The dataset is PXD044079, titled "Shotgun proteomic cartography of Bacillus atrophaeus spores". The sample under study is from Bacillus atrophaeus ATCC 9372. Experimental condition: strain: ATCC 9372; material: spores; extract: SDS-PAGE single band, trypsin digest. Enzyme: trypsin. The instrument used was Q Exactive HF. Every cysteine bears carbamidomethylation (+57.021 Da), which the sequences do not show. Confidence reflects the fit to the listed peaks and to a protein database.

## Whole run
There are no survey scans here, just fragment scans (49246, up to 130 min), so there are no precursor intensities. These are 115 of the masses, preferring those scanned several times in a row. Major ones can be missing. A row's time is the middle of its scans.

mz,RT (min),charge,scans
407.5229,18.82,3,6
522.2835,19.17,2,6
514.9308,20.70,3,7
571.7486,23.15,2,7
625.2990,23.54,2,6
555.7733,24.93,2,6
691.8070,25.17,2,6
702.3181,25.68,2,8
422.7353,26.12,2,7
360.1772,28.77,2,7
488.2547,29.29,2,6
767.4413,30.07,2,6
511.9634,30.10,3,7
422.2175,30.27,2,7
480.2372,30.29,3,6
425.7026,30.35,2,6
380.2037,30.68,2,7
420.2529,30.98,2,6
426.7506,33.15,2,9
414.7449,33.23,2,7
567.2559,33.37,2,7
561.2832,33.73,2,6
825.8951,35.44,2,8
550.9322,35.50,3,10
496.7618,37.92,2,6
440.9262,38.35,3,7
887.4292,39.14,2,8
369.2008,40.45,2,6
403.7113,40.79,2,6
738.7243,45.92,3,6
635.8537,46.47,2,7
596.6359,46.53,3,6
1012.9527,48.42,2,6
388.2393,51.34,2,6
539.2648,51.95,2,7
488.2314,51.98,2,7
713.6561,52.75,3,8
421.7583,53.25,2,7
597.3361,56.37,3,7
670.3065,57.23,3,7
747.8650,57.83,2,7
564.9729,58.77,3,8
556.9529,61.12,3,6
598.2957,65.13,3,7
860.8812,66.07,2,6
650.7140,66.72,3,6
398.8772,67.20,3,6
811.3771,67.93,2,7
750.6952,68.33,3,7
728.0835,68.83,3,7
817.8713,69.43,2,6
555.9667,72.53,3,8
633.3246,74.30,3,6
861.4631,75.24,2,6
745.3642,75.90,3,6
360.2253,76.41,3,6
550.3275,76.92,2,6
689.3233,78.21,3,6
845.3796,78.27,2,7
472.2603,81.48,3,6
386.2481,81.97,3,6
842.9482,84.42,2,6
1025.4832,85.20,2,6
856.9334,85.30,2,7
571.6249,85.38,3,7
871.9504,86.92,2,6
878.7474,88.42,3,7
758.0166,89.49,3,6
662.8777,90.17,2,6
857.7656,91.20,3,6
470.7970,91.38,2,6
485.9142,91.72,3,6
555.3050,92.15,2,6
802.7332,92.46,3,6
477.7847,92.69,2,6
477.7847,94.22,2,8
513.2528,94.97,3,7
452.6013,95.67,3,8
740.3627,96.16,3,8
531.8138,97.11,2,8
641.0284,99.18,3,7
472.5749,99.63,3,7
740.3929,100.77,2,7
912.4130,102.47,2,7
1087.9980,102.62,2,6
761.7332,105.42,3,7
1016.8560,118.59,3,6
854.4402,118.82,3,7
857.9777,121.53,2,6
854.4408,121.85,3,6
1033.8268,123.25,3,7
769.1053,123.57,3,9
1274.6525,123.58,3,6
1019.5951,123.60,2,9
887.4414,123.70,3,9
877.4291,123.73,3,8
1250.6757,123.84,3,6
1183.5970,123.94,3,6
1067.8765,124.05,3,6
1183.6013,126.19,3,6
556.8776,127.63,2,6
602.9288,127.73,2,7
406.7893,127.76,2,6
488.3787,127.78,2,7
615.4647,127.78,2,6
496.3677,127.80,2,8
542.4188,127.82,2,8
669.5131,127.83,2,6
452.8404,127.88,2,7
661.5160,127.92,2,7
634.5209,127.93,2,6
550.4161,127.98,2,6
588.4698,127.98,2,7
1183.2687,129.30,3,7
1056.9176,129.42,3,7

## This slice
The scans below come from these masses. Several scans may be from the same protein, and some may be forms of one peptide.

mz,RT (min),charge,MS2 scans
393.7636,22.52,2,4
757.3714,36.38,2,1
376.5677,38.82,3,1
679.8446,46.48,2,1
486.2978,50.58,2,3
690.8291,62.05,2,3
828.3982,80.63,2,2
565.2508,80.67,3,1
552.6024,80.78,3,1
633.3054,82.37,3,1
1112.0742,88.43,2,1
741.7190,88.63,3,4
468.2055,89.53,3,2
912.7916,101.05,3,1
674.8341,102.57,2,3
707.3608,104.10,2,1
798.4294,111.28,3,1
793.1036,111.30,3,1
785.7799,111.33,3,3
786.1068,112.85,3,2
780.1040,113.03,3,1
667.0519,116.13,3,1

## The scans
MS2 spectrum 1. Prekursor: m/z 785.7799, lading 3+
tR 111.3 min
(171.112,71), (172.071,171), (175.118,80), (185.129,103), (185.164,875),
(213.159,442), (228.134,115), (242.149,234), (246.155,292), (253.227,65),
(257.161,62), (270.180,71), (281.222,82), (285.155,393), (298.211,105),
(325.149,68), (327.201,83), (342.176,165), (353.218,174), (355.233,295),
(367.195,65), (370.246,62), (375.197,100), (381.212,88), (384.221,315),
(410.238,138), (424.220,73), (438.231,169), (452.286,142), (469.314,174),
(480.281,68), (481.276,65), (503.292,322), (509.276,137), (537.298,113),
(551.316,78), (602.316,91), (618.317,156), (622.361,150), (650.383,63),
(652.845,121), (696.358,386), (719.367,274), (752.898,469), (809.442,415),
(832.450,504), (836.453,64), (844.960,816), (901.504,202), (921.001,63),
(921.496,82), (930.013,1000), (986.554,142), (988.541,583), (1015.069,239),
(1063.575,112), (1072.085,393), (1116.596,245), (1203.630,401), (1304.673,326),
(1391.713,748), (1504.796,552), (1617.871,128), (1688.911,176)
Peptide call: VLNGLGIAILSTSQGVLTDKEAR (0.99)
From: Small ribosomal subunit protein uS8 (rpsH, A0ABM5M3R0)
Identified fragments: 175.12 -> y1, 246.16 -> y2, 375.20 -> y3, 503.29 -> y4, 618.32 -> y5, 719.37 -> y6, 832.45 -> y7, 988.54 -> y9, 1116.60 -> y10, 1203.63 -> y11, 602.32 -> y11 2+, 1304.67 -> y12, 652.85 -> y12 2+, 1391.71 -> y13, 696.36 -> y13 2+, 1504.80 -> y14, 752.90 -> y14 2+, 1617.87 -> y15, 809.44 -> y15 2+, 1688.91 -> y16, 844.96 -> y16 2+, 901.50 -> y17 2+, 930.01 -> y18 2+, 986.55 -> y19 2+, 1015.07 -> y20 2+, 1072.09 -> y21 2+, 213.16 -> b2, 327.20 -> b3, 384.22 -> b4, 836.45 -> y16-NH3 2+, 921.00 -> y18-H2O 2+, 921.50 -> y18-NH3 2+, 1063.58 -> y21-NH3 2+, 367.20 -> b4-NH3, 480.28 -> b5-NH3, 537.30 -> b6-NH3, 650.38 -> b7-NH3, 185.16 -> a2, 171.11 -> internal GL, 172.07 -> internal NG, 185.13 -> internal IA, 228.13 -> internal LN, 242.15 -> internal GIA, 270.18 -> internal GVL, 285.16 -> internal LNG, 298.21 -> internal IAI, 342.18 -> internal NGLG, 355.23 -> internal LGIA

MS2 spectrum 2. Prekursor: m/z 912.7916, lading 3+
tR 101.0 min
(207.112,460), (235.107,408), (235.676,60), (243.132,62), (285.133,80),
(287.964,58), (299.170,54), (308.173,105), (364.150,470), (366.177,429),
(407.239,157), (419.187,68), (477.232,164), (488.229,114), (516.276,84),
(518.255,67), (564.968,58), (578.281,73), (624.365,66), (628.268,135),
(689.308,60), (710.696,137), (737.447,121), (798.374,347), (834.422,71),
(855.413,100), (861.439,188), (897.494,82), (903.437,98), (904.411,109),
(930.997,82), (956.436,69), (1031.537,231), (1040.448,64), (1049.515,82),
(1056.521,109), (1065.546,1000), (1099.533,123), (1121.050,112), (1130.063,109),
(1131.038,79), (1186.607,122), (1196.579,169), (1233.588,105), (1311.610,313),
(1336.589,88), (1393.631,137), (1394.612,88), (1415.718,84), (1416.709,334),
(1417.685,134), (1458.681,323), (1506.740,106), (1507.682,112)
Peptide call: SFELEPGDKLLLCSDGLTNKVEDR with an M+1 precursor (0.99)
From: Phosphorylated protein phosphatase (BATR1942_05675, A0ABN3Z7X7)
Identified fragments: 419.19 -> y3, 518.26 -> y4, 861.44 -> y7, 1031.54 -> y9, 516.28 -> y9 2+, 1393.63 -> y12, 931.00 -> y16 2+, 1065.55 -> y19 2+, 1130.06 -> y20 2+, 1186.61 -> y21 2+, 834.42 -> y22 3+, 235.11 -> b2, 364.15 -> b3, 477.23 -> b4, 1121.05 -> y20-H2O 2+, 1099.53 -> b10-NH3, 207.11 -> a2, 243.13 -> internal EL, 624.37 -> internal PGDKLL

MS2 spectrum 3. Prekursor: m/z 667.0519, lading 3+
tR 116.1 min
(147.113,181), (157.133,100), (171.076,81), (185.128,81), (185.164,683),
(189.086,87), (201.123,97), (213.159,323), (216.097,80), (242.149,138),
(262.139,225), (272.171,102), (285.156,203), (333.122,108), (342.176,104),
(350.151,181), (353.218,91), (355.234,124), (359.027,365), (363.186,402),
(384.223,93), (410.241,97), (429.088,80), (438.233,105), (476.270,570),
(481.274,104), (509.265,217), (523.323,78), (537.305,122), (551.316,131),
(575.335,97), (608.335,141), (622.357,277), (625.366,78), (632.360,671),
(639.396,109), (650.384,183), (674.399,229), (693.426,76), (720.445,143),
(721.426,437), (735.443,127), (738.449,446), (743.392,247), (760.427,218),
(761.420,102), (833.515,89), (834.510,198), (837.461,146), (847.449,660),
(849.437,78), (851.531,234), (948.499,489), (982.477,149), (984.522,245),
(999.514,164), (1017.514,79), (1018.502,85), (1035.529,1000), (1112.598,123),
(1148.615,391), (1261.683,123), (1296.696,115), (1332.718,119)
Relative to scan 1, the neutral mass is about 356.18 Da lighter. The peaks in common include scan 1's b2 and b4. Moved by the same mass: that scan's y4 to 147.11 (y1 here), y5 to 262.14 (y2 here), y6 to 363.19 (y3 here), y7 to 476.27 (y4 here), y9 to 632.36 (y6 here).
Peptide call: VLNGLGIAILSTSQGVLTDK (0.99)
From: Small ribosomal subunit protein uS8 (rpsH, A0ABM5M3R0)
Identified fragments: 147.11 -> y1, 262.14 -> y2, 363.19 -> y3, 476.27 -> y4, 575.34 -> y5, 632.36 -> y6, 847.45 -> y8, 948.50 -> y9, 1035.53 -> y10, 1148.62 -> y11, 213.16 -> b2, 384.22 -> b4, 738.45 -> b8, 851.53 -> b9, 743.39 -> y7-NH3, 1017.51 -> y10-H2O, 1018.50 -> y10-NH3, 509.27 -> y10-H2O 2+, 537.31 -> b6-NH3, 650.38 -> b7-NH3, 720.45 -> b8-H2O, 721.43 -> b8-NH3, 833.52 -> b9-H2O, 834.51 -> b9-NH3, 185.16 -> a2, 157.13 -> internal IA-CO, 171.08 -> internal ST-H2O, 185.13 -> internal IA, 189.09 -> internal ST, 201.12 -> internal LS, 216.10 -> internal SQ, 242.15 -> internal GIA, 285.16 -> internal LNG, 342.18 -> internal NGLG, 355.23 -> internal LGIA

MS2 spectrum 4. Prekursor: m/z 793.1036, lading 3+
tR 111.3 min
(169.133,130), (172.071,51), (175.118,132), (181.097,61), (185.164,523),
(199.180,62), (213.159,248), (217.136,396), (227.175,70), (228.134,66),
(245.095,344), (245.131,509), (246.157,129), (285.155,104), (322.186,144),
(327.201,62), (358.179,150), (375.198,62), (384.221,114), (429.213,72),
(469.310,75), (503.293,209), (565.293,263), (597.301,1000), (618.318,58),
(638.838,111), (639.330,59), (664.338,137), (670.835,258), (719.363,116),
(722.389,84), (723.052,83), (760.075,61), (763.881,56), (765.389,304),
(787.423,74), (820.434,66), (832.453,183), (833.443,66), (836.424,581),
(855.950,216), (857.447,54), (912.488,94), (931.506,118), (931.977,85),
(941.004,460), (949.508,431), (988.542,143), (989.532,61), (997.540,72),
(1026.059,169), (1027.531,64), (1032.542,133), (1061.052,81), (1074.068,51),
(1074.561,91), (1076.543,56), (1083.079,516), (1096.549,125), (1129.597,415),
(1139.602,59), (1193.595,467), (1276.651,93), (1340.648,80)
Peptide call: no confident match

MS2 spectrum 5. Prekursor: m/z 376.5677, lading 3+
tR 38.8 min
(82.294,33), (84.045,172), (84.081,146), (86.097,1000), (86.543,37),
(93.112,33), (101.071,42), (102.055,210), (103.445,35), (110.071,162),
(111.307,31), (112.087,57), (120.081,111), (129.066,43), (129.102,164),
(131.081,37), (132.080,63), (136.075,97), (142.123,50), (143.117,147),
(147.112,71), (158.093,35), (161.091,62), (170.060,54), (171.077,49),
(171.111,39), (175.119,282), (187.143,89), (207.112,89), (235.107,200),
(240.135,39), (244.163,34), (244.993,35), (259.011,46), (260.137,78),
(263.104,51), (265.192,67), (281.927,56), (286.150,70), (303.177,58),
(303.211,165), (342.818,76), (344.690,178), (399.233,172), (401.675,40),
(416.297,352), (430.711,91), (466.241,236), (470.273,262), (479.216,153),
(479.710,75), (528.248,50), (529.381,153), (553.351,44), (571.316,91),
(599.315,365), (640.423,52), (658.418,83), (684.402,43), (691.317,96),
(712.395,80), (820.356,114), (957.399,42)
Peptide call: REIAEILKR (0.99)
From: Small ribosomal subunit protein uS8 (rpsH, A0ABM5M3R0)
Identified fragments: 175.12 -> y1, 303.21 -> y2, 416.30 -> y3, 529.38 -> y4, 265.19 -> y4 2+, 658.42 -> y5, 286.15 -> b2, 399.23 -> b3, 470.27 -> b4, 599.32 -> b5, 712.40 -> b6, 158.09 -> y1-NH3, 640.42 -> y5-H2O, 571.32 -> a5, 684.40 -> a6, 84.05 -> E-H2O immonium, 84.08 -> K-NH3 immonium, 86.10 -> L/I immonium, 102.06 -> E immonium, 112.09 -> R-NH3 immonium

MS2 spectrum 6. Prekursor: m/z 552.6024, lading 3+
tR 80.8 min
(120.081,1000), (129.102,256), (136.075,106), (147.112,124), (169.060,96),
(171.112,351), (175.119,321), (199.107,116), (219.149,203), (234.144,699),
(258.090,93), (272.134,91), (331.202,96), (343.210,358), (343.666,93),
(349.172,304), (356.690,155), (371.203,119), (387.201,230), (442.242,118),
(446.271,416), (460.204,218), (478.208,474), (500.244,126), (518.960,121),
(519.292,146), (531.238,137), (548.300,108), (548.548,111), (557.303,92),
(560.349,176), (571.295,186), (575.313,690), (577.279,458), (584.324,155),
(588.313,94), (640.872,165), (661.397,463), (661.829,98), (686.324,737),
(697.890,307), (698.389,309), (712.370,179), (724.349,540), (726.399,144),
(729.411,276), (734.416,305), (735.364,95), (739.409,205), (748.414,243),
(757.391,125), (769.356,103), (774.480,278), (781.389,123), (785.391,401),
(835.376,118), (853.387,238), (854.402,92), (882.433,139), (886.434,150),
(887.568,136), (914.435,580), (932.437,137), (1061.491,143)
Peptide call: EGFVRDVEFVEDSK (0.99)
From: Small ribosomal subunit protein uS8 (rpsH, A0ABM5M3R0)
Identified fragments: 147.11 -> y1, 234.14 -> y2, 349.17 -> y3, 478.21 -> y4, 577.28 -> y5, 724.35 -> y6, 853.39 -> y7, 661.83 -> y11 2+, 735.36 -> y12 2+, 932.44 -> b8, 129.10 -> y1-H2O, 460.20 -> y4-H2O, 835.38 -> y7-H2O, 169.06 -> b2-H2O, 571.30 -> b5-H2O, 686.32 -> b6-H2O, 343.67 -> b6-H2O 2+, 785.39 -> b7-H2O, 914.44 -> b8-H2O, 1061.49 -> b9-H2O, 272.13 -> internal RD, 371.20 -> internal VRD, 500.24 -> internal RDVE, 120.08 -> F immonium
Probable second peptide in the scan: TPPCAELIITSGIKR [z=3] - 175.12 -> y1, 199.11 -> b2, 560.35 -> y5, 661.40 -> y6, 769.36 -> b7, 774.48 -> y7, 882.43 -> b8, 887.57 -> y8

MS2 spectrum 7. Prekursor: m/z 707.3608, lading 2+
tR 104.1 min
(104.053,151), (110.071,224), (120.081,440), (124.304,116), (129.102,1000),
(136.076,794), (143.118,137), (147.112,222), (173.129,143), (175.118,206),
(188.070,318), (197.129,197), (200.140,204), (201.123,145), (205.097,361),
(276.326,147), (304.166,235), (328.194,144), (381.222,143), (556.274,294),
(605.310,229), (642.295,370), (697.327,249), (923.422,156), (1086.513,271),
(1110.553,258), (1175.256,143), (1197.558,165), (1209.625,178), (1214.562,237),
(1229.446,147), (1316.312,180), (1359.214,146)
Peptide call: AKQAGGEVLAYVW + a sodium ion in place of a proton (+21.982 Da) (site open) (0.40)
From: Small ribosomal subunit protein uS8 (rpsH, A0ABM5M3R0), if the peptide is right
Identified fragments: 205.10 -> y1, 304.17 -> y2, 1086.51 -> y10, 1214.56 -> y11, 200.14 -> b2, 328.19 -> b3, 1110.55 -> b11, 1209.63 -> b12, 605.31 -> b12 2+, 1197.56 -> y11-NH3, 381.22 -> b4-H2O, 136.08 -> Y immonium

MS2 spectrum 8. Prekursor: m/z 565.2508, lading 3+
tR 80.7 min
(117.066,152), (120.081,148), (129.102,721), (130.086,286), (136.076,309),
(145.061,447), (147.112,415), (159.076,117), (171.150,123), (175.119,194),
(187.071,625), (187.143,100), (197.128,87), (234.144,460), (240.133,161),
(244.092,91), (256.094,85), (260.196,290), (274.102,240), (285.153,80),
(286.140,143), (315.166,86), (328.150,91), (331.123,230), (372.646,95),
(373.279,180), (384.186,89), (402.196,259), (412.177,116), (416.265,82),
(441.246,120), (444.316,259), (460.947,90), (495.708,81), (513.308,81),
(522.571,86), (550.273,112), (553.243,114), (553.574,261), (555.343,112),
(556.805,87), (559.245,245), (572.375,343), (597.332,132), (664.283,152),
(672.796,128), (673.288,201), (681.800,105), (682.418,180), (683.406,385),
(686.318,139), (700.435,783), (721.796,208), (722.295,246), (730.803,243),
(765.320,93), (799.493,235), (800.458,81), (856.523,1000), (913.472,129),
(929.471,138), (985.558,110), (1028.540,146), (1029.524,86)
Peptide call: EGFVRDVEFVEDSK + a calcium ion in place of two protons (+37.947 Da) (site open) (0.40)
From: Small ribosomal subunit protein uS8 (rpsH, A0ABM5M3R0), if the peptide is right
Identified fragments: 147.11 -> y1, 234.14 -> y2, 495.71 -> y8 2+, 187.07 -> b2, 673.29 -> b11 2+, 730.80 -> b12 2+, 129.10 -> y1-H2O, 130.09 -> y1-NH3, 686.32 -> b6-H2O, 664.28 -> b11-H2O 2+, 721.80 -> b12-H2O 2+, 722.30 -> b12-NH3 2+, 765.32 -> b13-H2O 2+, 159.08 -> a2, 120.08 -> F immonium

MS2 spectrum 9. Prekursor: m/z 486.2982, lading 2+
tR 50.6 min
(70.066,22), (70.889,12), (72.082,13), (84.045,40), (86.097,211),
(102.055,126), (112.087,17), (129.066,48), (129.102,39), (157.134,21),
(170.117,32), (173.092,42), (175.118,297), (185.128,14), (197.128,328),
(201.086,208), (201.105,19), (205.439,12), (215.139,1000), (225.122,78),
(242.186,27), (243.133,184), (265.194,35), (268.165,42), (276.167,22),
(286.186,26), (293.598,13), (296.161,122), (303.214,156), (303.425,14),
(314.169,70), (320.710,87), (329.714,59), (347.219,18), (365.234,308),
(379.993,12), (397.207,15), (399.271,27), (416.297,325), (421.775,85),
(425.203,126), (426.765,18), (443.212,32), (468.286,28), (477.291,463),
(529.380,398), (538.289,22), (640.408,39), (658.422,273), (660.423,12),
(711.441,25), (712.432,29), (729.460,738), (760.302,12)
Compared with scan 5, the neutral mass is about 156.10 Da lighter. Recurring here: scan 5's y1, y2, y3, y4, y4 2+ and y5. Shifted by that mass: scan 5's b3 to 243.13 (b2 here), b4 to 314.17 (b3 here), b5 to 443.21 (b4 here).
Peptide call: EIAEILKR (0.99)
From: Small ribosomal subunit protein uS8 (rpsH, A0ABM5M3R0)
Identified fragments: 175.12 -> y1, 303.21 -> y2, 416.30 -> y3, 529.38 -> y4, 265.19 -> y4 2+, 658.42 -> y5, 329.71 -> y5 2+, 729.46 -> y6, 365.23 -> y6 2+, 421.78 -> y7 2+, 243.13 -> b2, 314.17 -> b3, 443.21 -> b4, 286.19 -> y2-NH3, 399.27 -> y3-NH3, 640.41 -> y5-H2O, 320.71 -> y5-H2O 2+, 712.43 -> y6-NH3, 225.12 -> b2-H2O, 296.16 -> b3-H2O, 425.20 -> b4-H2O, 538.29 -> b5-H2O, 102.06 -> a1, 215.14 -> a2, 477.29 -> prec-H2O 2+, 157.13 -> internal IA-CO, 173.09 -> internal AE-CO, 185.13 -> internal IA, 201.09 -> internal AE, 242.19 -> internal LK, 84.05 -> E-H2O immonium, 86.10 -> L/I immonium, 112.09 -> R-NH3 immonium

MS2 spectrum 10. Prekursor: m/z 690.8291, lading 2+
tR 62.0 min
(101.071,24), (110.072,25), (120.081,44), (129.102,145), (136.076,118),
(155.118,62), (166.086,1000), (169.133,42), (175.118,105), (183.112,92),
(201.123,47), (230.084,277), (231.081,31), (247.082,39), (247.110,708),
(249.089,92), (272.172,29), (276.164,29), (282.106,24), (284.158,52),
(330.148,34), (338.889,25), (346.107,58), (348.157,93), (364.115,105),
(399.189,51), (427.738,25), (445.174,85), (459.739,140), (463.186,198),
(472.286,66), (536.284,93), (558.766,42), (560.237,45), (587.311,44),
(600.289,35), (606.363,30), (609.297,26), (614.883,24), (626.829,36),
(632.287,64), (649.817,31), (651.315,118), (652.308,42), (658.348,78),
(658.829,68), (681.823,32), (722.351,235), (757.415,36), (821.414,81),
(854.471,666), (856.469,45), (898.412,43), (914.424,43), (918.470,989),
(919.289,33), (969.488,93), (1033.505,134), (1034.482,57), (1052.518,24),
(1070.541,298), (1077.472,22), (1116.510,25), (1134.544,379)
Peptide call: VM(ox)TDPVADM(ox)LTR (0.99)
From: Small ribosomal subunit protein uS8 (rpsH, A0ABM5M3R0)
Identified fragments: 175.12 -> y1, 276.16 -> y2, 536.28 -> y4, 651.32 -> y5, 722.35 -> y6, 821.41 -> y7, 918.47 -> y8, 459.74 -> y8 2+, 1033.51 -> y9, 1134.54 -> y10, 247.11 -> b2, 348.16 -> b3, 463.19 -> b4, 560.24 -> b5, 472.29 -> y4-CH4SO, 587.31 -> y5-CH4SO, 658.35 -> y6-CH4SO, 757.42 -> y7-CH4SO, 854.47 -> y8-CH4SO, 427.74 -> y8-CH4SO 2+, 1070.54 -> y10-CH4SO, 558.77 -> y10-H2O 2+, 632.29 -> y11-H2O 2+, 183.11 -> b2-CH4SO, 284.16 -> b3-CH4SO, 330.15 -> b3-H2O, 399.19 -> b4-CH4SO, 445.17 -> b4-H2O, 658.83 -> prec-CH4SO 2+, 681.82 -> prec-H2O 2+, 231.08 -> internal M(ox)T-H2O, 249.09 -> internal M(ox)T, 346.11 -> internal M(ox)TD-H2O, 364.12 -> internal M(ox)TD

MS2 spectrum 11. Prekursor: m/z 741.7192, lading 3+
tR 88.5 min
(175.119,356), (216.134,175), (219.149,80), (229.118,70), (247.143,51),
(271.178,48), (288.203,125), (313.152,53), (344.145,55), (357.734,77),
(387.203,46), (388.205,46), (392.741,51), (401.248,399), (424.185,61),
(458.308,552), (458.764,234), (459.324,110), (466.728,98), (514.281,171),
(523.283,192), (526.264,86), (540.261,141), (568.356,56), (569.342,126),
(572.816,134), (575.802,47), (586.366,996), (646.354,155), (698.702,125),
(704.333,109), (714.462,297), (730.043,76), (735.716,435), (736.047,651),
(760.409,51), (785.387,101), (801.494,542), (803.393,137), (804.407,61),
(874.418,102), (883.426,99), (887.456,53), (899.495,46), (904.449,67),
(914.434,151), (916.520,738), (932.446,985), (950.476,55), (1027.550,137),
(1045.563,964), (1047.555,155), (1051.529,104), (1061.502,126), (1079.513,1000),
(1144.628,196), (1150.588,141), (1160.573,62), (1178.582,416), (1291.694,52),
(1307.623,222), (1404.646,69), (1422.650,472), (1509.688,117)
Relative to scan 6, the neutral mass is about 567.35 Da heavier. Recurring here: scan 6's b8. Shifted by that mass: that scan's y1 to 714.46 (y6 here), y2 to 801.49 (y7 here), y3 to 916.52 (y8 here), y4 to 1045.56 (y9 here), y5 to 1144.63 (y10 here).
Peptide call: EGFVRDVEFVEDSKQGIIR (0.99)
From: Small ribosomal subunit protein uS8 (rpsH, A0ABM5M3R0)
Identified fragments: 175.12 -> y1, 288.20 -> y2, 458.31 -> y4, 586.37 -> y5, 714.46 -> y6, 357.73 -> y6 2+, 801.49 -> y7, 401.25 -> y7 2+, 916.52 -> y8, 458.76 -> y8 2+, 1045.56 -> y9, 523.28 -> y9 2+, 1144.63 -> y10, 572.82 -> y10 2+, 1291.69 -> y11, 646.35 -> y11 2+, 760.41 -> y13 2+, 1047.56 -> y18 2+, 698.70 -> y18 3+, 704.33 -> b6, 932.45 -> b8, 466.73 -> b8 2+, 1079.51 -> b9, 540.26 -> b9 2+, 1178.58 -> b10, 1307.62 -> b11, 1422.65 -> b12, 1509.69 -> b13, 883.43 -> b15 2+, 271.18 -> y2-NH3, 569.34 -> y5-NH3, 392.74 -> y7-NH3 2+, 899.50 -> y8-NH3, 1027.55 -> y9-H2O, 514.28 -> y9-H2O 2+, 887.46 -> y15-NH3 2+, 785.39 -> b7-H2O, 914.43 -> b8-H2O, 1061.50 -> b9-H2O, 1160.57 -> b10-H2O, 1404.65 -> b12-H2O, 874.42 -> b15-H2O 2+, 904.45 -> a8, 1150.59 -> a10, 735.72 -> prec-H2O 3+, 736.05 -> prec-NH3 3+, 216.13 -> internal SK, 219.15 -> internal FV-CO, 229.12 -> internal VE, 247.14 -> internal FV, 344.15 -> internal DVE

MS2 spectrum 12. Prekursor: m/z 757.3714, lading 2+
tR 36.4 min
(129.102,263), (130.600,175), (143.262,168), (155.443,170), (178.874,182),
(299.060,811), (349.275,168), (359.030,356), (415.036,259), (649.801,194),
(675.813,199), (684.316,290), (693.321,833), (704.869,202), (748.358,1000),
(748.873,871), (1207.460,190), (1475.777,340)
Peptide call: KM(ox)VSVDRDEYQK (0.55)
From: Endolytic transglycosylase MltG (BATR1942_10785, A0ABM5LYS4), if the peptide is right
Identified fragments: 693.32 -> y11 2+, 684.32 -> b11 2+, 129.10 -> y1-H2O, 675.81 -> b11-NH3 2+, 748.36 -> prec-H2O 2+

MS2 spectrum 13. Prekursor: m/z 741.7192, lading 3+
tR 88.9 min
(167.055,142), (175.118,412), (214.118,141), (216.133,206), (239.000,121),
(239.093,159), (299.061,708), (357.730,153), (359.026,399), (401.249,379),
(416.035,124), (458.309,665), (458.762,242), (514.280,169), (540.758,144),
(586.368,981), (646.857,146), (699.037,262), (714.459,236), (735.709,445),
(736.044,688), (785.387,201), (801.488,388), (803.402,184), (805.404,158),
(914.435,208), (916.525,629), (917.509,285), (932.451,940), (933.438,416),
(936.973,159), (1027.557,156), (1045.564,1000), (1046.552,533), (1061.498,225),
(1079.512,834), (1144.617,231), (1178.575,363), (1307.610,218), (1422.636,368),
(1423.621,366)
The same precursor as scan 11 and at about the same time. Shared peaks include that scan's y6, y6 2+, y7, y7 2+, y8, y8 2+, y9 and y10.
Peptide call: EGFVRDVEFVEDSKQGIIR (0.99)
From: Small ribosomal subunit protein uS8 (rpsH, A0ABM5M3R0)
Identified fragments: 175.12 -> y1, 458.31 -> y4, 586.37 -> y5, 714.46 -> y6, 357.73 -> y6 2+, 801.49 -> y7, 401.25 -> y7 2+, 916.53 -> y8, 458.76 -> y8 2+, 1045.56 -> y9, 1144.62 -> y10, 803.40 -> b7, 932.45 -> b8, 1079.51 -> b9, 1178.58 -> b10, 1307.61 -> b11, 1422.64 -> b12, 1027.56 -> y9-H2O, 514.28 -> y9-H2O 2+, 785.39 -> b7-H2O, 914.44 -> b8-H2O, 1061.50 -> b9-H2O, 735.71 -> prec-H2O 3+, 736.04 -> prec-NH3 3+, 216.13 -> internal SK

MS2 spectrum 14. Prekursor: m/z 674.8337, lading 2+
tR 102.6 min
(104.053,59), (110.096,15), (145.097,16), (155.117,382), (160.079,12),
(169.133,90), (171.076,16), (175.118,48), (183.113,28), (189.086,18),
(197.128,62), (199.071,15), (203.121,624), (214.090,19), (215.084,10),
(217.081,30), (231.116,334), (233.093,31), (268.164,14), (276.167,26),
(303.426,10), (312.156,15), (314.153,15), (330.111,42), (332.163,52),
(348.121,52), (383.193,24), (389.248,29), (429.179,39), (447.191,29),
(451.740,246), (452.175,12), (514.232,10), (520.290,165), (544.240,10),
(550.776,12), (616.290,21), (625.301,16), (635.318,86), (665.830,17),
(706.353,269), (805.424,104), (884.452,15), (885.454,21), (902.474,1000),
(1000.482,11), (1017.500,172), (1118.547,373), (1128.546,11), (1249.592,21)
Peptide call: VMTDPVADMLTR (0.99)
From: Small ribosomal subunit protein uS8 (rpsH, A0ABM5M3R0)
Identified fragments: 175.12 -> y1, 276.17 -> y2, 389.25 -> y3, 520.29 -> y4, 635.32 -> y5, 706.35 -> y6, 805.42 -> y7, 902.47 -> y8, 451.74 -> y8 2+, 1017.50 -> y9, 1118.55 -> y10, 1249.59 -> y11, 625.30 -> y11 2+, 231.12 -> b2, 332.16 -> b3, 447.19 -> b4, 544.24 -> b5, 885.45 -> y8-NH3, 1000.48 -> y9-NH3, 550.78 -> y10-H2O 2+, 616.29 -> y11-H2O 2+, 314.15 -> b3-H2O, 429.18 -> b4-H2O, 203.12 -> a2, 665.83 -> prec-H2O 2+, 169.13 -> internal PV-CO, 189.09 -> internal TD-CO, 197.13 -> internal PV, 199.07 -> internal TD-H2O, 215.08 -> internal MT-H2O, 217.08 -> internal TD, 233.09 -> internal MT, 268.16 -> internal PVA, 312.16 -> internal DPV, 330.11 -> internal MTD-H2O, 348.12 -> internal MTD, 383.19 -> internal DPVA, 514.23 -> internal PVADM, 104.05 -> M immonium

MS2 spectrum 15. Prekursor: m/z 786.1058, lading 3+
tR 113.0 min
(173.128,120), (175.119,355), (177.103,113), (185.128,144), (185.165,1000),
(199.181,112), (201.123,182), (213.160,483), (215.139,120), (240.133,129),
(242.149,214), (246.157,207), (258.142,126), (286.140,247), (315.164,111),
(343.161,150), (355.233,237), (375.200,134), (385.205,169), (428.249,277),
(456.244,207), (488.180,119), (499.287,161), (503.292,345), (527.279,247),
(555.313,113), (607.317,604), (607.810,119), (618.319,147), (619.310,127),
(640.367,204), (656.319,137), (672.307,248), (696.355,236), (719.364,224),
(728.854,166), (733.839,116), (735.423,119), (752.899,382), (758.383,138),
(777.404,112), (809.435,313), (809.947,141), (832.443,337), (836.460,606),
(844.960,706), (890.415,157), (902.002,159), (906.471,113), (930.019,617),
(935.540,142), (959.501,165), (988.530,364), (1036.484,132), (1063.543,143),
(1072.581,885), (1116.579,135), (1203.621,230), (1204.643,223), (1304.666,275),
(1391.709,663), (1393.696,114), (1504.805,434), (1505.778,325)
Compared with scan 1, this peptide measures about 0.98 Da heavier. The peaks in common include scan 1's y12, y13, y13 2+, y14, y14 2+, y15 2+, y16 2+ and y18 2+. Shifted by that mass, divided by the ion's charge: that scan's b4 to 385.21, y21 2+ to 1072.58.
Peptide call: VLN(deam)GLGIAILSTSQGVLTDKEAR (0.95)
From: Small ribosomal subunit protein uS8 (rpsH, A0ABM5M3R0)
Identified fragments: 175.12 -> y1, 246.16 -> y2, 375.20 -> y3, 503.29 -> y4, 618.32 -> y5, 719.36 -> y6, 832.44 -> y7, 988.53 -> y9, 1116.58 -> y10, 1203.62 -> y11, 1304.67 -> y12, 1391.71 -> y13, 696.36 -> y13 2+, 1504.81 -> y14, 752.90 -> y14 2+, 809.44 -> y15 2+, 844.96 -> y16 2+, 930.02 -> y18 2+, 1072.58 -> y21 2+, 213.16 -> b2, 385.21 -> b4, 555.31 -> b6, 836.46 -> y16-NH3 2+, 185.17 -> a2, 173.13 -> internal LS-CO, 185.13 -> internal IA, 201.12 -> internal LS, 215.14 -> internal LT, 240.13 -> internal KE-H2O, 242.15 -> internal GIA, 258.14 -> internal KE, 286.14 -> internal LN(deam)G, 343.16 -> internal N(deam)GLG, 355.23 -> internal LGIA

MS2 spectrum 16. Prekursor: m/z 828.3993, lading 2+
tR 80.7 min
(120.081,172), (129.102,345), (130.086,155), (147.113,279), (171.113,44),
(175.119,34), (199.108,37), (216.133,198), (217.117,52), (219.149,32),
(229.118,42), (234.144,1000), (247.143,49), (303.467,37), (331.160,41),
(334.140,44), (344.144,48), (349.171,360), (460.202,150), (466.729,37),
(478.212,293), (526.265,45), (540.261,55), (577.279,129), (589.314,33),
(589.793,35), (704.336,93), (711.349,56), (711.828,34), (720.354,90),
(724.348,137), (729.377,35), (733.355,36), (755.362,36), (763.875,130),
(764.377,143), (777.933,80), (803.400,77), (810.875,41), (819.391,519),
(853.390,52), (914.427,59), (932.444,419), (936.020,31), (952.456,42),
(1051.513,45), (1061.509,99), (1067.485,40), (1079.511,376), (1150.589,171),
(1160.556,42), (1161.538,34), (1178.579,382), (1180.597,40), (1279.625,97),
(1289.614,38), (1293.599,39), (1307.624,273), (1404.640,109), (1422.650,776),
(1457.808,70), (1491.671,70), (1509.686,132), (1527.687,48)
Same neutral mass as scan 6, at another charge and at about the same time. The peaks in common include that scan's b8, y1, y2, y3, y4, y5, y6 and y7.
Peptide call: EGFVRDVEFVEDSK (0.99)
From: Small ribosomal subunit protein uS8 (rpsH, A0ABM5M3R0)
Identified fragments: 147.11 -> y1, 234.14 -> y2, 349.17 -> y3, 478.21 -> y4, 577.28 -> y5, 724.35 -> y6, 853.39 -> y7, 952.46 -> y8, 1067.49 -> y9, 763.88 -> y13 2+, 334.14 -> b3, 704.34 -> b6, 803.40 -> b7, 932.44 -> b8, 466.73 -> b8 2+, 1079.51 -> b9, 540.26 -> b9 2+, 1178.58 -> b10, 589.79 -> b10 2+, 1307.62 -> b11, 1422.65 -> b12, 711.83 -> b12 2+, 1509.69 -> b13, 129.10 -> y1-H2O, 130.09 -> y1-NH3, 216.13 -> y2-H2O, 217.12 -> y2-NH3, 331.16 -> y3-H2O, 460.20 -> y4-H2O, 755.36 -> y13-NH3 2+, 914.43 -> b8-H2O, 1061.51 -> b9-H2O, 1289.61 -> b11-H2O, 1404.64 -> b12-H2O, 1491.67 -> b13-H2O, 1051.51 -> a9, 1150.59 -> a10, 1279.63 -> a11, 819.39 -> prec-H2O 2+, 219.15 -> internal FV-CO, 229.12 -> internal VE, 247.14 -> internal FV, 344.14 -> internal DVE, 120.08 -> F immonium, 764.38 -> y13 2+ M+1

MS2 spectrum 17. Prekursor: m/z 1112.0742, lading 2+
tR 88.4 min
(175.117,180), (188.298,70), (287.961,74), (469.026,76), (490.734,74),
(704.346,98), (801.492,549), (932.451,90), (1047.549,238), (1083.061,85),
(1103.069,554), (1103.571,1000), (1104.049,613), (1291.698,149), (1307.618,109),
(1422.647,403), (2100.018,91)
Same neutral mass as scan 11, in a different charge state and at about the same time. The peaks in common include that scan's b6, b8, b11, b12, y1, y7, y11 and y18 2+.
Peptide call: EGFVRDVEFVEDSKQGIIR (0.90)
From: Small ribosomal subunit protein uS8 (rpsH, A0ABM5M3R0)
Identified fragments: 175.12 -> y1, 801.49 -> y7, 1291.70 -> y11, 1047.55 -> y18 2+, 704.35 -> b6, 932.45 -> b8, 1307.62 -> b11, 1422.65 -> b12, 1103.07 -> prec-H2O 2+, 1103.57 -> prec-NH3 2+

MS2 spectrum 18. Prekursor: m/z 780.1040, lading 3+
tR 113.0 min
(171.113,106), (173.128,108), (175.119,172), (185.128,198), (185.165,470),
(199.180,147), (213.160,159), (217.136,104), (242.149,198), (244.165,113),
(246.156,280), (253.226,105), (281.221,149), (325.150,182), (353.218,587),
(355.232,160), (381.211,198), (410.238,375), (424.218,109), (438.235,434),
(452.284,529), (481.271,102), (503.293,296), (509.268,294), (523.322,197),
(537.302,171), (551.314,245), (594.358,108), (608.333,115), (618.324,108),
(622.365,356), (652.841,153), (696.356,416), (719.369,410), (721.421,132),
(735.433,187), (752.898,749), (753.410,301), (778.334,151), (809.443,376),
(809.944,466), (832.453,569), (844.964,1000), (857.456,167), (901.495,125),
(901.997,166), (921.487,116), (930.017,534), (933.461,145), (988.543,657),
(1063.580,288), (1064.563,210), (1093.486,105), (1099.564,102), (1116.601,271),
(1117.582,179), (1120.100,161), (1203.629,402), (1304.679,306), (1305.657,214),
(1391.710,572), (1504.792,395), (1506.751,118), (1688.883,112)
Relative to scan 1, the neutral mass is about 17.03 Da lighter. Recurring here: that scan's y13, y13 2+, y14, y14 2+, y15 2+, y16 2+, y17 2+ and y18 2+. Shifted by that mass, divided by the ion's charge: scan 1's y21 2+ to 1063.58.
Peptide call: VLN(-nh3)GLGIAILSTSQGVLTDKEAR (0.70)
From: Small ribosomal subunit protein uS8 (rpsH, A0ABM5M3R0), if the peptide is right
Identified fragments: 175.12 -> y1, 246.16 -> y2, 503.29 -> y4, 618.32 -> y5, 719.37 -> y6, 832.45 -> y7, 988.54 -> y9, 1116.60 -> y10, 1203.63 -> y11, 1304.68 -> y12, 652.84 -> y12 2+, 1391.71 -> y13, 696.36 -> y13 2+, 1504.79 -> y14, 752.90 -> y14 2+, 809.44 -> y15 2+, 844.96 -> y16 2+, 901.50 -> y17 2+, 930.02 -> y18 2+, 1063.58 -> y21 2+, 1120.10 -> y22 2+, 213.16 -> b2, 537.30 -> b6, 721.42 -> b8, 1099.56 -> y10-NH3, 921.49 -> y18-NH3 2+, 185.17 -> a2, 171.11 -> internal GL, 185.13 -> internal IA, 242.15 -> internal GIA, 325.15 -> internal N(-nh3)GLG, 355.23 -> internal LGIA, 381.21 -> internal LN(-nh3)GL, 809.94 -> y15 2+ M+1, 902.00 -> y17 2+ M+1

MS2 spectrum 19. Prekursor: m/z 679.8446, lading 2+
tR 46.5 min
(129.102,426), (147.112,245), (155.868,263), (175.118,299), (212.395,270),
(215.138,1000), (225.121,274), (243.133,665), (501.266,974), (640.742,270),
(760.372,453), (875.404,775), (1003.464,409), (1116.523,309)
Peptide call: EILQDTSAPQEK (0.99)
From: Phosphorylated protein phosphatase (BATR1942_05675, A0ABN3Z7X7)
Identified fragments: 147.11 -> y1, 501.27 -> y4, 760.37 -> y7, 875.40 -> y8, 1003.46 -> y9, 243.13 -> b2, 129.10 -> y1-H2O, 225.12 -> b2-H2O, 215.14 -> a2

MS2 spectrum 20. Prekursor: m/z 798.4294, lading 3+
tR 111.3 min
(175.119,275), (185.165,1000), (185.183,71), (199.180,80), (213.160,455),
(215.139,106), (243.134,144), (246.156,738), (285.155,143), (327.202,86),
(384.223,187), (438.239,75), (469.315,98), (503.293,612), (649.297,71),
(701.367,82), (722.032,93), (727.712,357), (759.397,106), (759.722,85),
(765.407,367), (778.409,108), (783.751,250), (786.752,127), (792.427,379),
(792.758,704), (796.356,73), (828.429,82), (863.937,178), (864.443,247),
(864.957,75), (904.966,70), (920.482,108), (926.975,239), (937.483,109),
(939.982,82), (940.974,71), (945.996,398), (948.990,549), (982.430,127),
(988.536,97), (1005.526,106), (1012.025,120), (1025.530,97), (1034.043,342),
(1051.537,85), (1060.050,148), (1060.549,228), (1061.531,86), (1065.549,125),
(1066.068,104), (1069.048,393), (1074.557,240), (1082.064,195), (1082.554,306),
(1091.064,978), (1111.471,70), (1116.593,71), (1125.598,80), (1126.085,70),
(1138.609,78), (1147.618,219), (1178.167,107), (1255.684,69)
Peptide call: no reliable match

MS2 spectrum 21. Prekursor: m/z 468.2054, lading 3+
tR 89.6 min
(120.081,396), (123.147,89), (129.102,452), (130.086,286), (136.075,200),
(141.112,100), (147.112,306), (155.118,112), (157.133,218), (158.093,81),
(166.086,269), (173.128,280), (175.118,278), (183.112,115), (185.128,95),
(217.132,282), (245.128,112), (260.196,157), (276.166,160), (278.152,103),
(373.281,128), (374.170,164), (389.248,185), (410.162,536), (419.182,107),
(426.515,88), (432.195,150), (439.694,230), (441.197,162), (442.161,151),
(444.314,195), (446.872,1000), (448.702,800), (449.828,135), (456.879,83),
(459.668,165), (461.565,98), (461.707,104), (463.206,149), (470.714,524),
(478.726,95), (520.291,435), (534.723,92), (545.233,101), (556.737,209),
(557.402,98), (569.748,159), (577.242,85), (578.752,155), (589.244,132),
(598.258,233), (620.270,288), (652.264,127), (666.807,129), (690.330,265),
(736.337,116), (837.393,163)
Compared with scan 10, the neutral mass is about 21.95 Da heavier. Shared peaks include scan 10's y1 and y2. Shifted by that mass, divided by the ion's charge: scan 10's y8 2+ to 470.71.
Peptide call: VM(ox)TDPVADMLTR with a calcium ion in place of two protons (+37.947 Da) (unlocalised) (0.90)
From: Small ribosomal subunit protein uS8 (rpsH, A0ABM5M3R0)
Identified fragments: 175.12 -> y1, 276.17 -> y2, 389.25 -> y3, 520.29 -> y4, 470.71 -> y8 2+, 578.75 -> y10 2+, 652.26 -> y11 2+, 158.09 -> y1-NH3, 461.71 -> y8-H2O 2+, 569.75 -> y10-H2O 2+, 620.27 -> y11-CH4SO 2+, 183.11 -> b2-CH4SO, 446.87 -> prec-CH4SO 3+

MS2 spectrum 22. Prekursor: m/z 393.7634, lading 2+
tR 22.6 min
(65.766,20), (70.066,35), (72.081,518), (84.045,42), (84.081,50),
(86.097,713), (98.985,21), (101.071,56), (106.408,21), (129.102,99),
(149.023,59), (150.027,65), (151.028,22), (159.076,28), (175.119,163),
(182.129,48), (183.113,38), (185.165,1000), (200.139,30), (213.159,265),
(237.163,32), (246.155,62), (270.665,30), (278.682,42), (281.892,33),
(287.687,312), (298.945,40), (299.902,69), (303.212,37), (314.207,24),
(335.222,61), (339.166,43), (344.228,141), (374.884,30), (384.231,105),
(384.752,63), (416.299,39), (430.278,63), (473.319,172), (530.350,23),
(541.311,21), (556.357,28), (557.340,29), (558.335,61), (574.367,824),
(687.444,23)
Peptide call: VITGLKR (0.99)
From: Small ribosomal subunit protein uS8 (rpsH, A0ABM5M3R0)
Identified fragments: 175.12 -> y1, 303.21 -> y2, 416.30 -> y3, 473.32 -> y4, 237.16 -> y4 2+, 574.37 -> y5, 287.69 -> y5 2+, 687.44 -> y6, 344.23 -> y6 2+, 213.16 -> b2, 314.21 -> b3, 556.36 -> y5-H2O, 557.34 -> y5-NH3, 278.68 -> y5-H2O 2+, 335.22 -> y6-H2O 2+, 185.17 -> a2, 159.08 -> internal TG, 72.08 -> V immonium, 84.08 -> K-NH3 immonium, 86.10 -> L/I immonium

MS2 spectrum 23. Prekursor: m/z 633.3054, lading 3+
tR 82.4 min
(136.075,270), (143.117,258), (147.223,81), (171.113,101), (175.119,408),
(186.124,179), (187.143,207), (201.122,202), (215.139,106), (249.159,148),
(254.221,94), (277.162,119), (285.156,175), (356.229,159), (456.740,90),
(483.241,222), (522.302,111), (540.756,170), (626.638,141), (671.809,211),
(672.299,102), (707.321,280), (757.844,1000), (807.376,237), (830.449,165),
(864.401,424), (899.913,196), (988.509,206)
Peptide call: VANVTAFDDTFEAARDR (0.99)
From: Phosphoribosylamine--glycine ligase (purD, A0ABM5LTF2)
Identified fragments: 175.12 -> y1, 483.24 -> y8 2+, 540.76 -> y9 2+, 671.81 -> y11 2+, 707.32 -> y12 2+, 757.84 -> y13 2+, 807.38 -> y14 2+, 864.40 -> y15 2+, 899.91 -> y16 2+, 171.11 -> b2, 285.16 -> b3, 143.12 -> a2, 201.12 -> internal VT

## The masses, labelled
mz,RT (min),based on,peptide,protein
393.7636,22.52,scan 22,VITGLKR,rpsH
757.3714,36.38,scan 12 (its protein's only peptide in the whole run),KM(ox)VSVDRDEYQK (uncertain),"Endolytic transglycosylase MltG (A0ABM5LYS4), if the peptide is right (rests on one peptide)"
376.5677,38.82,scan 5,REIAEILKR,rpsH
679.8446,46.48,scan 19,EILQDTSAPQEK,Phosphorylated protein phosphatase (A0ABN3Z7X7)
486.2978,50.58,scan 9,EIAEILKR,rpsH
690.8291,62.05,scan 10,VM(ox)TDPVADM(ox)LTR,rpsH
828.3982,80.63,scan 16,EGFVRDVEFVEDSK,rpsH
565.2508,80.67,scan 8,EGFVRDVEFVEDSK + a calcium ion in place of two protons (+37.947 Da) (site open) (only a guess),"rpsH, if the peptide is right"
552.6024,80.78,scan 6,EGFVRDVEFVEDSK,rpsH
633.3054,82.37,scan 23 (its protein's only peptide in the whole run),VANVTAFDDTFEAARDR,purD (rests on one peptide)
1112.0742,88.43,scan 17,EGFVRDVEFVEDSKQGIIR,rpsH
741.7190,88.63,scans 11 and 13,EGFVRDVEFVEDSKQGIIR,rpsH
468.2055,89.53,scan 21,VM(ox)TDPVADMLTR + a calcium ion in place of two protons (+37.947 Da) (site open),rpsH
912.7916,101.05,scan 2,SFELEPGDKLLLCSDGLTNKVEDR with an M+1 precursor,Phosphorylated protein phosphatase (A0ABN3Z7X7)
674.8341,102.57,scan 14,VMTDPVADMLTR,rpsH
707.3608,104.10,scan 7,"AKQAGGEVLAYVW plus a sodium ion in place of a proton (+21.982 Da), site not determined (only a guess)","rpsH, if the peptide is right"
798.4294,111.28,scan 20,no label,-
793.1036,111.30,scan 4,no label,-
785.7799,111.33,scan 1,VLNGLGIAILSTSQGVLTDKEAR,rpsH
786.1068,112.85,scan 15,VLN(deam)GLGIAILSTSQGVLTDKEAR,rpsH
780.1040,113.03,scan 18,VLN(-nh3)GLGIAILSTSQGVLTDKEAR (uncertain),"rpsH, if the peptide is right"
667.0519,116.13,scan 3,VLNGLGIAILSTSQGVLTDK,rpsH

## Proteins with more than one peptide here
- Scans 1, 3, 5, 6, 9, 10, 11, 13, 14, 15, 16, 17, 21 and 22: 8 peptides of Small ribosomal subunit protein uS8 (rpsH, A0ABM5M3R0). These scans cover residues 2-13, 34-61, 73-79 and 97-119 of its 132 residues. Scans 7, 8 and 18 may belong here too.
- Scans 2 and 19: 2 peptides of Phosphorylated protein phosphatase (BATR1942_05675, A0ABN3Z7X7). These scans cover residues 183-206 and 210-221 of its 256 residues.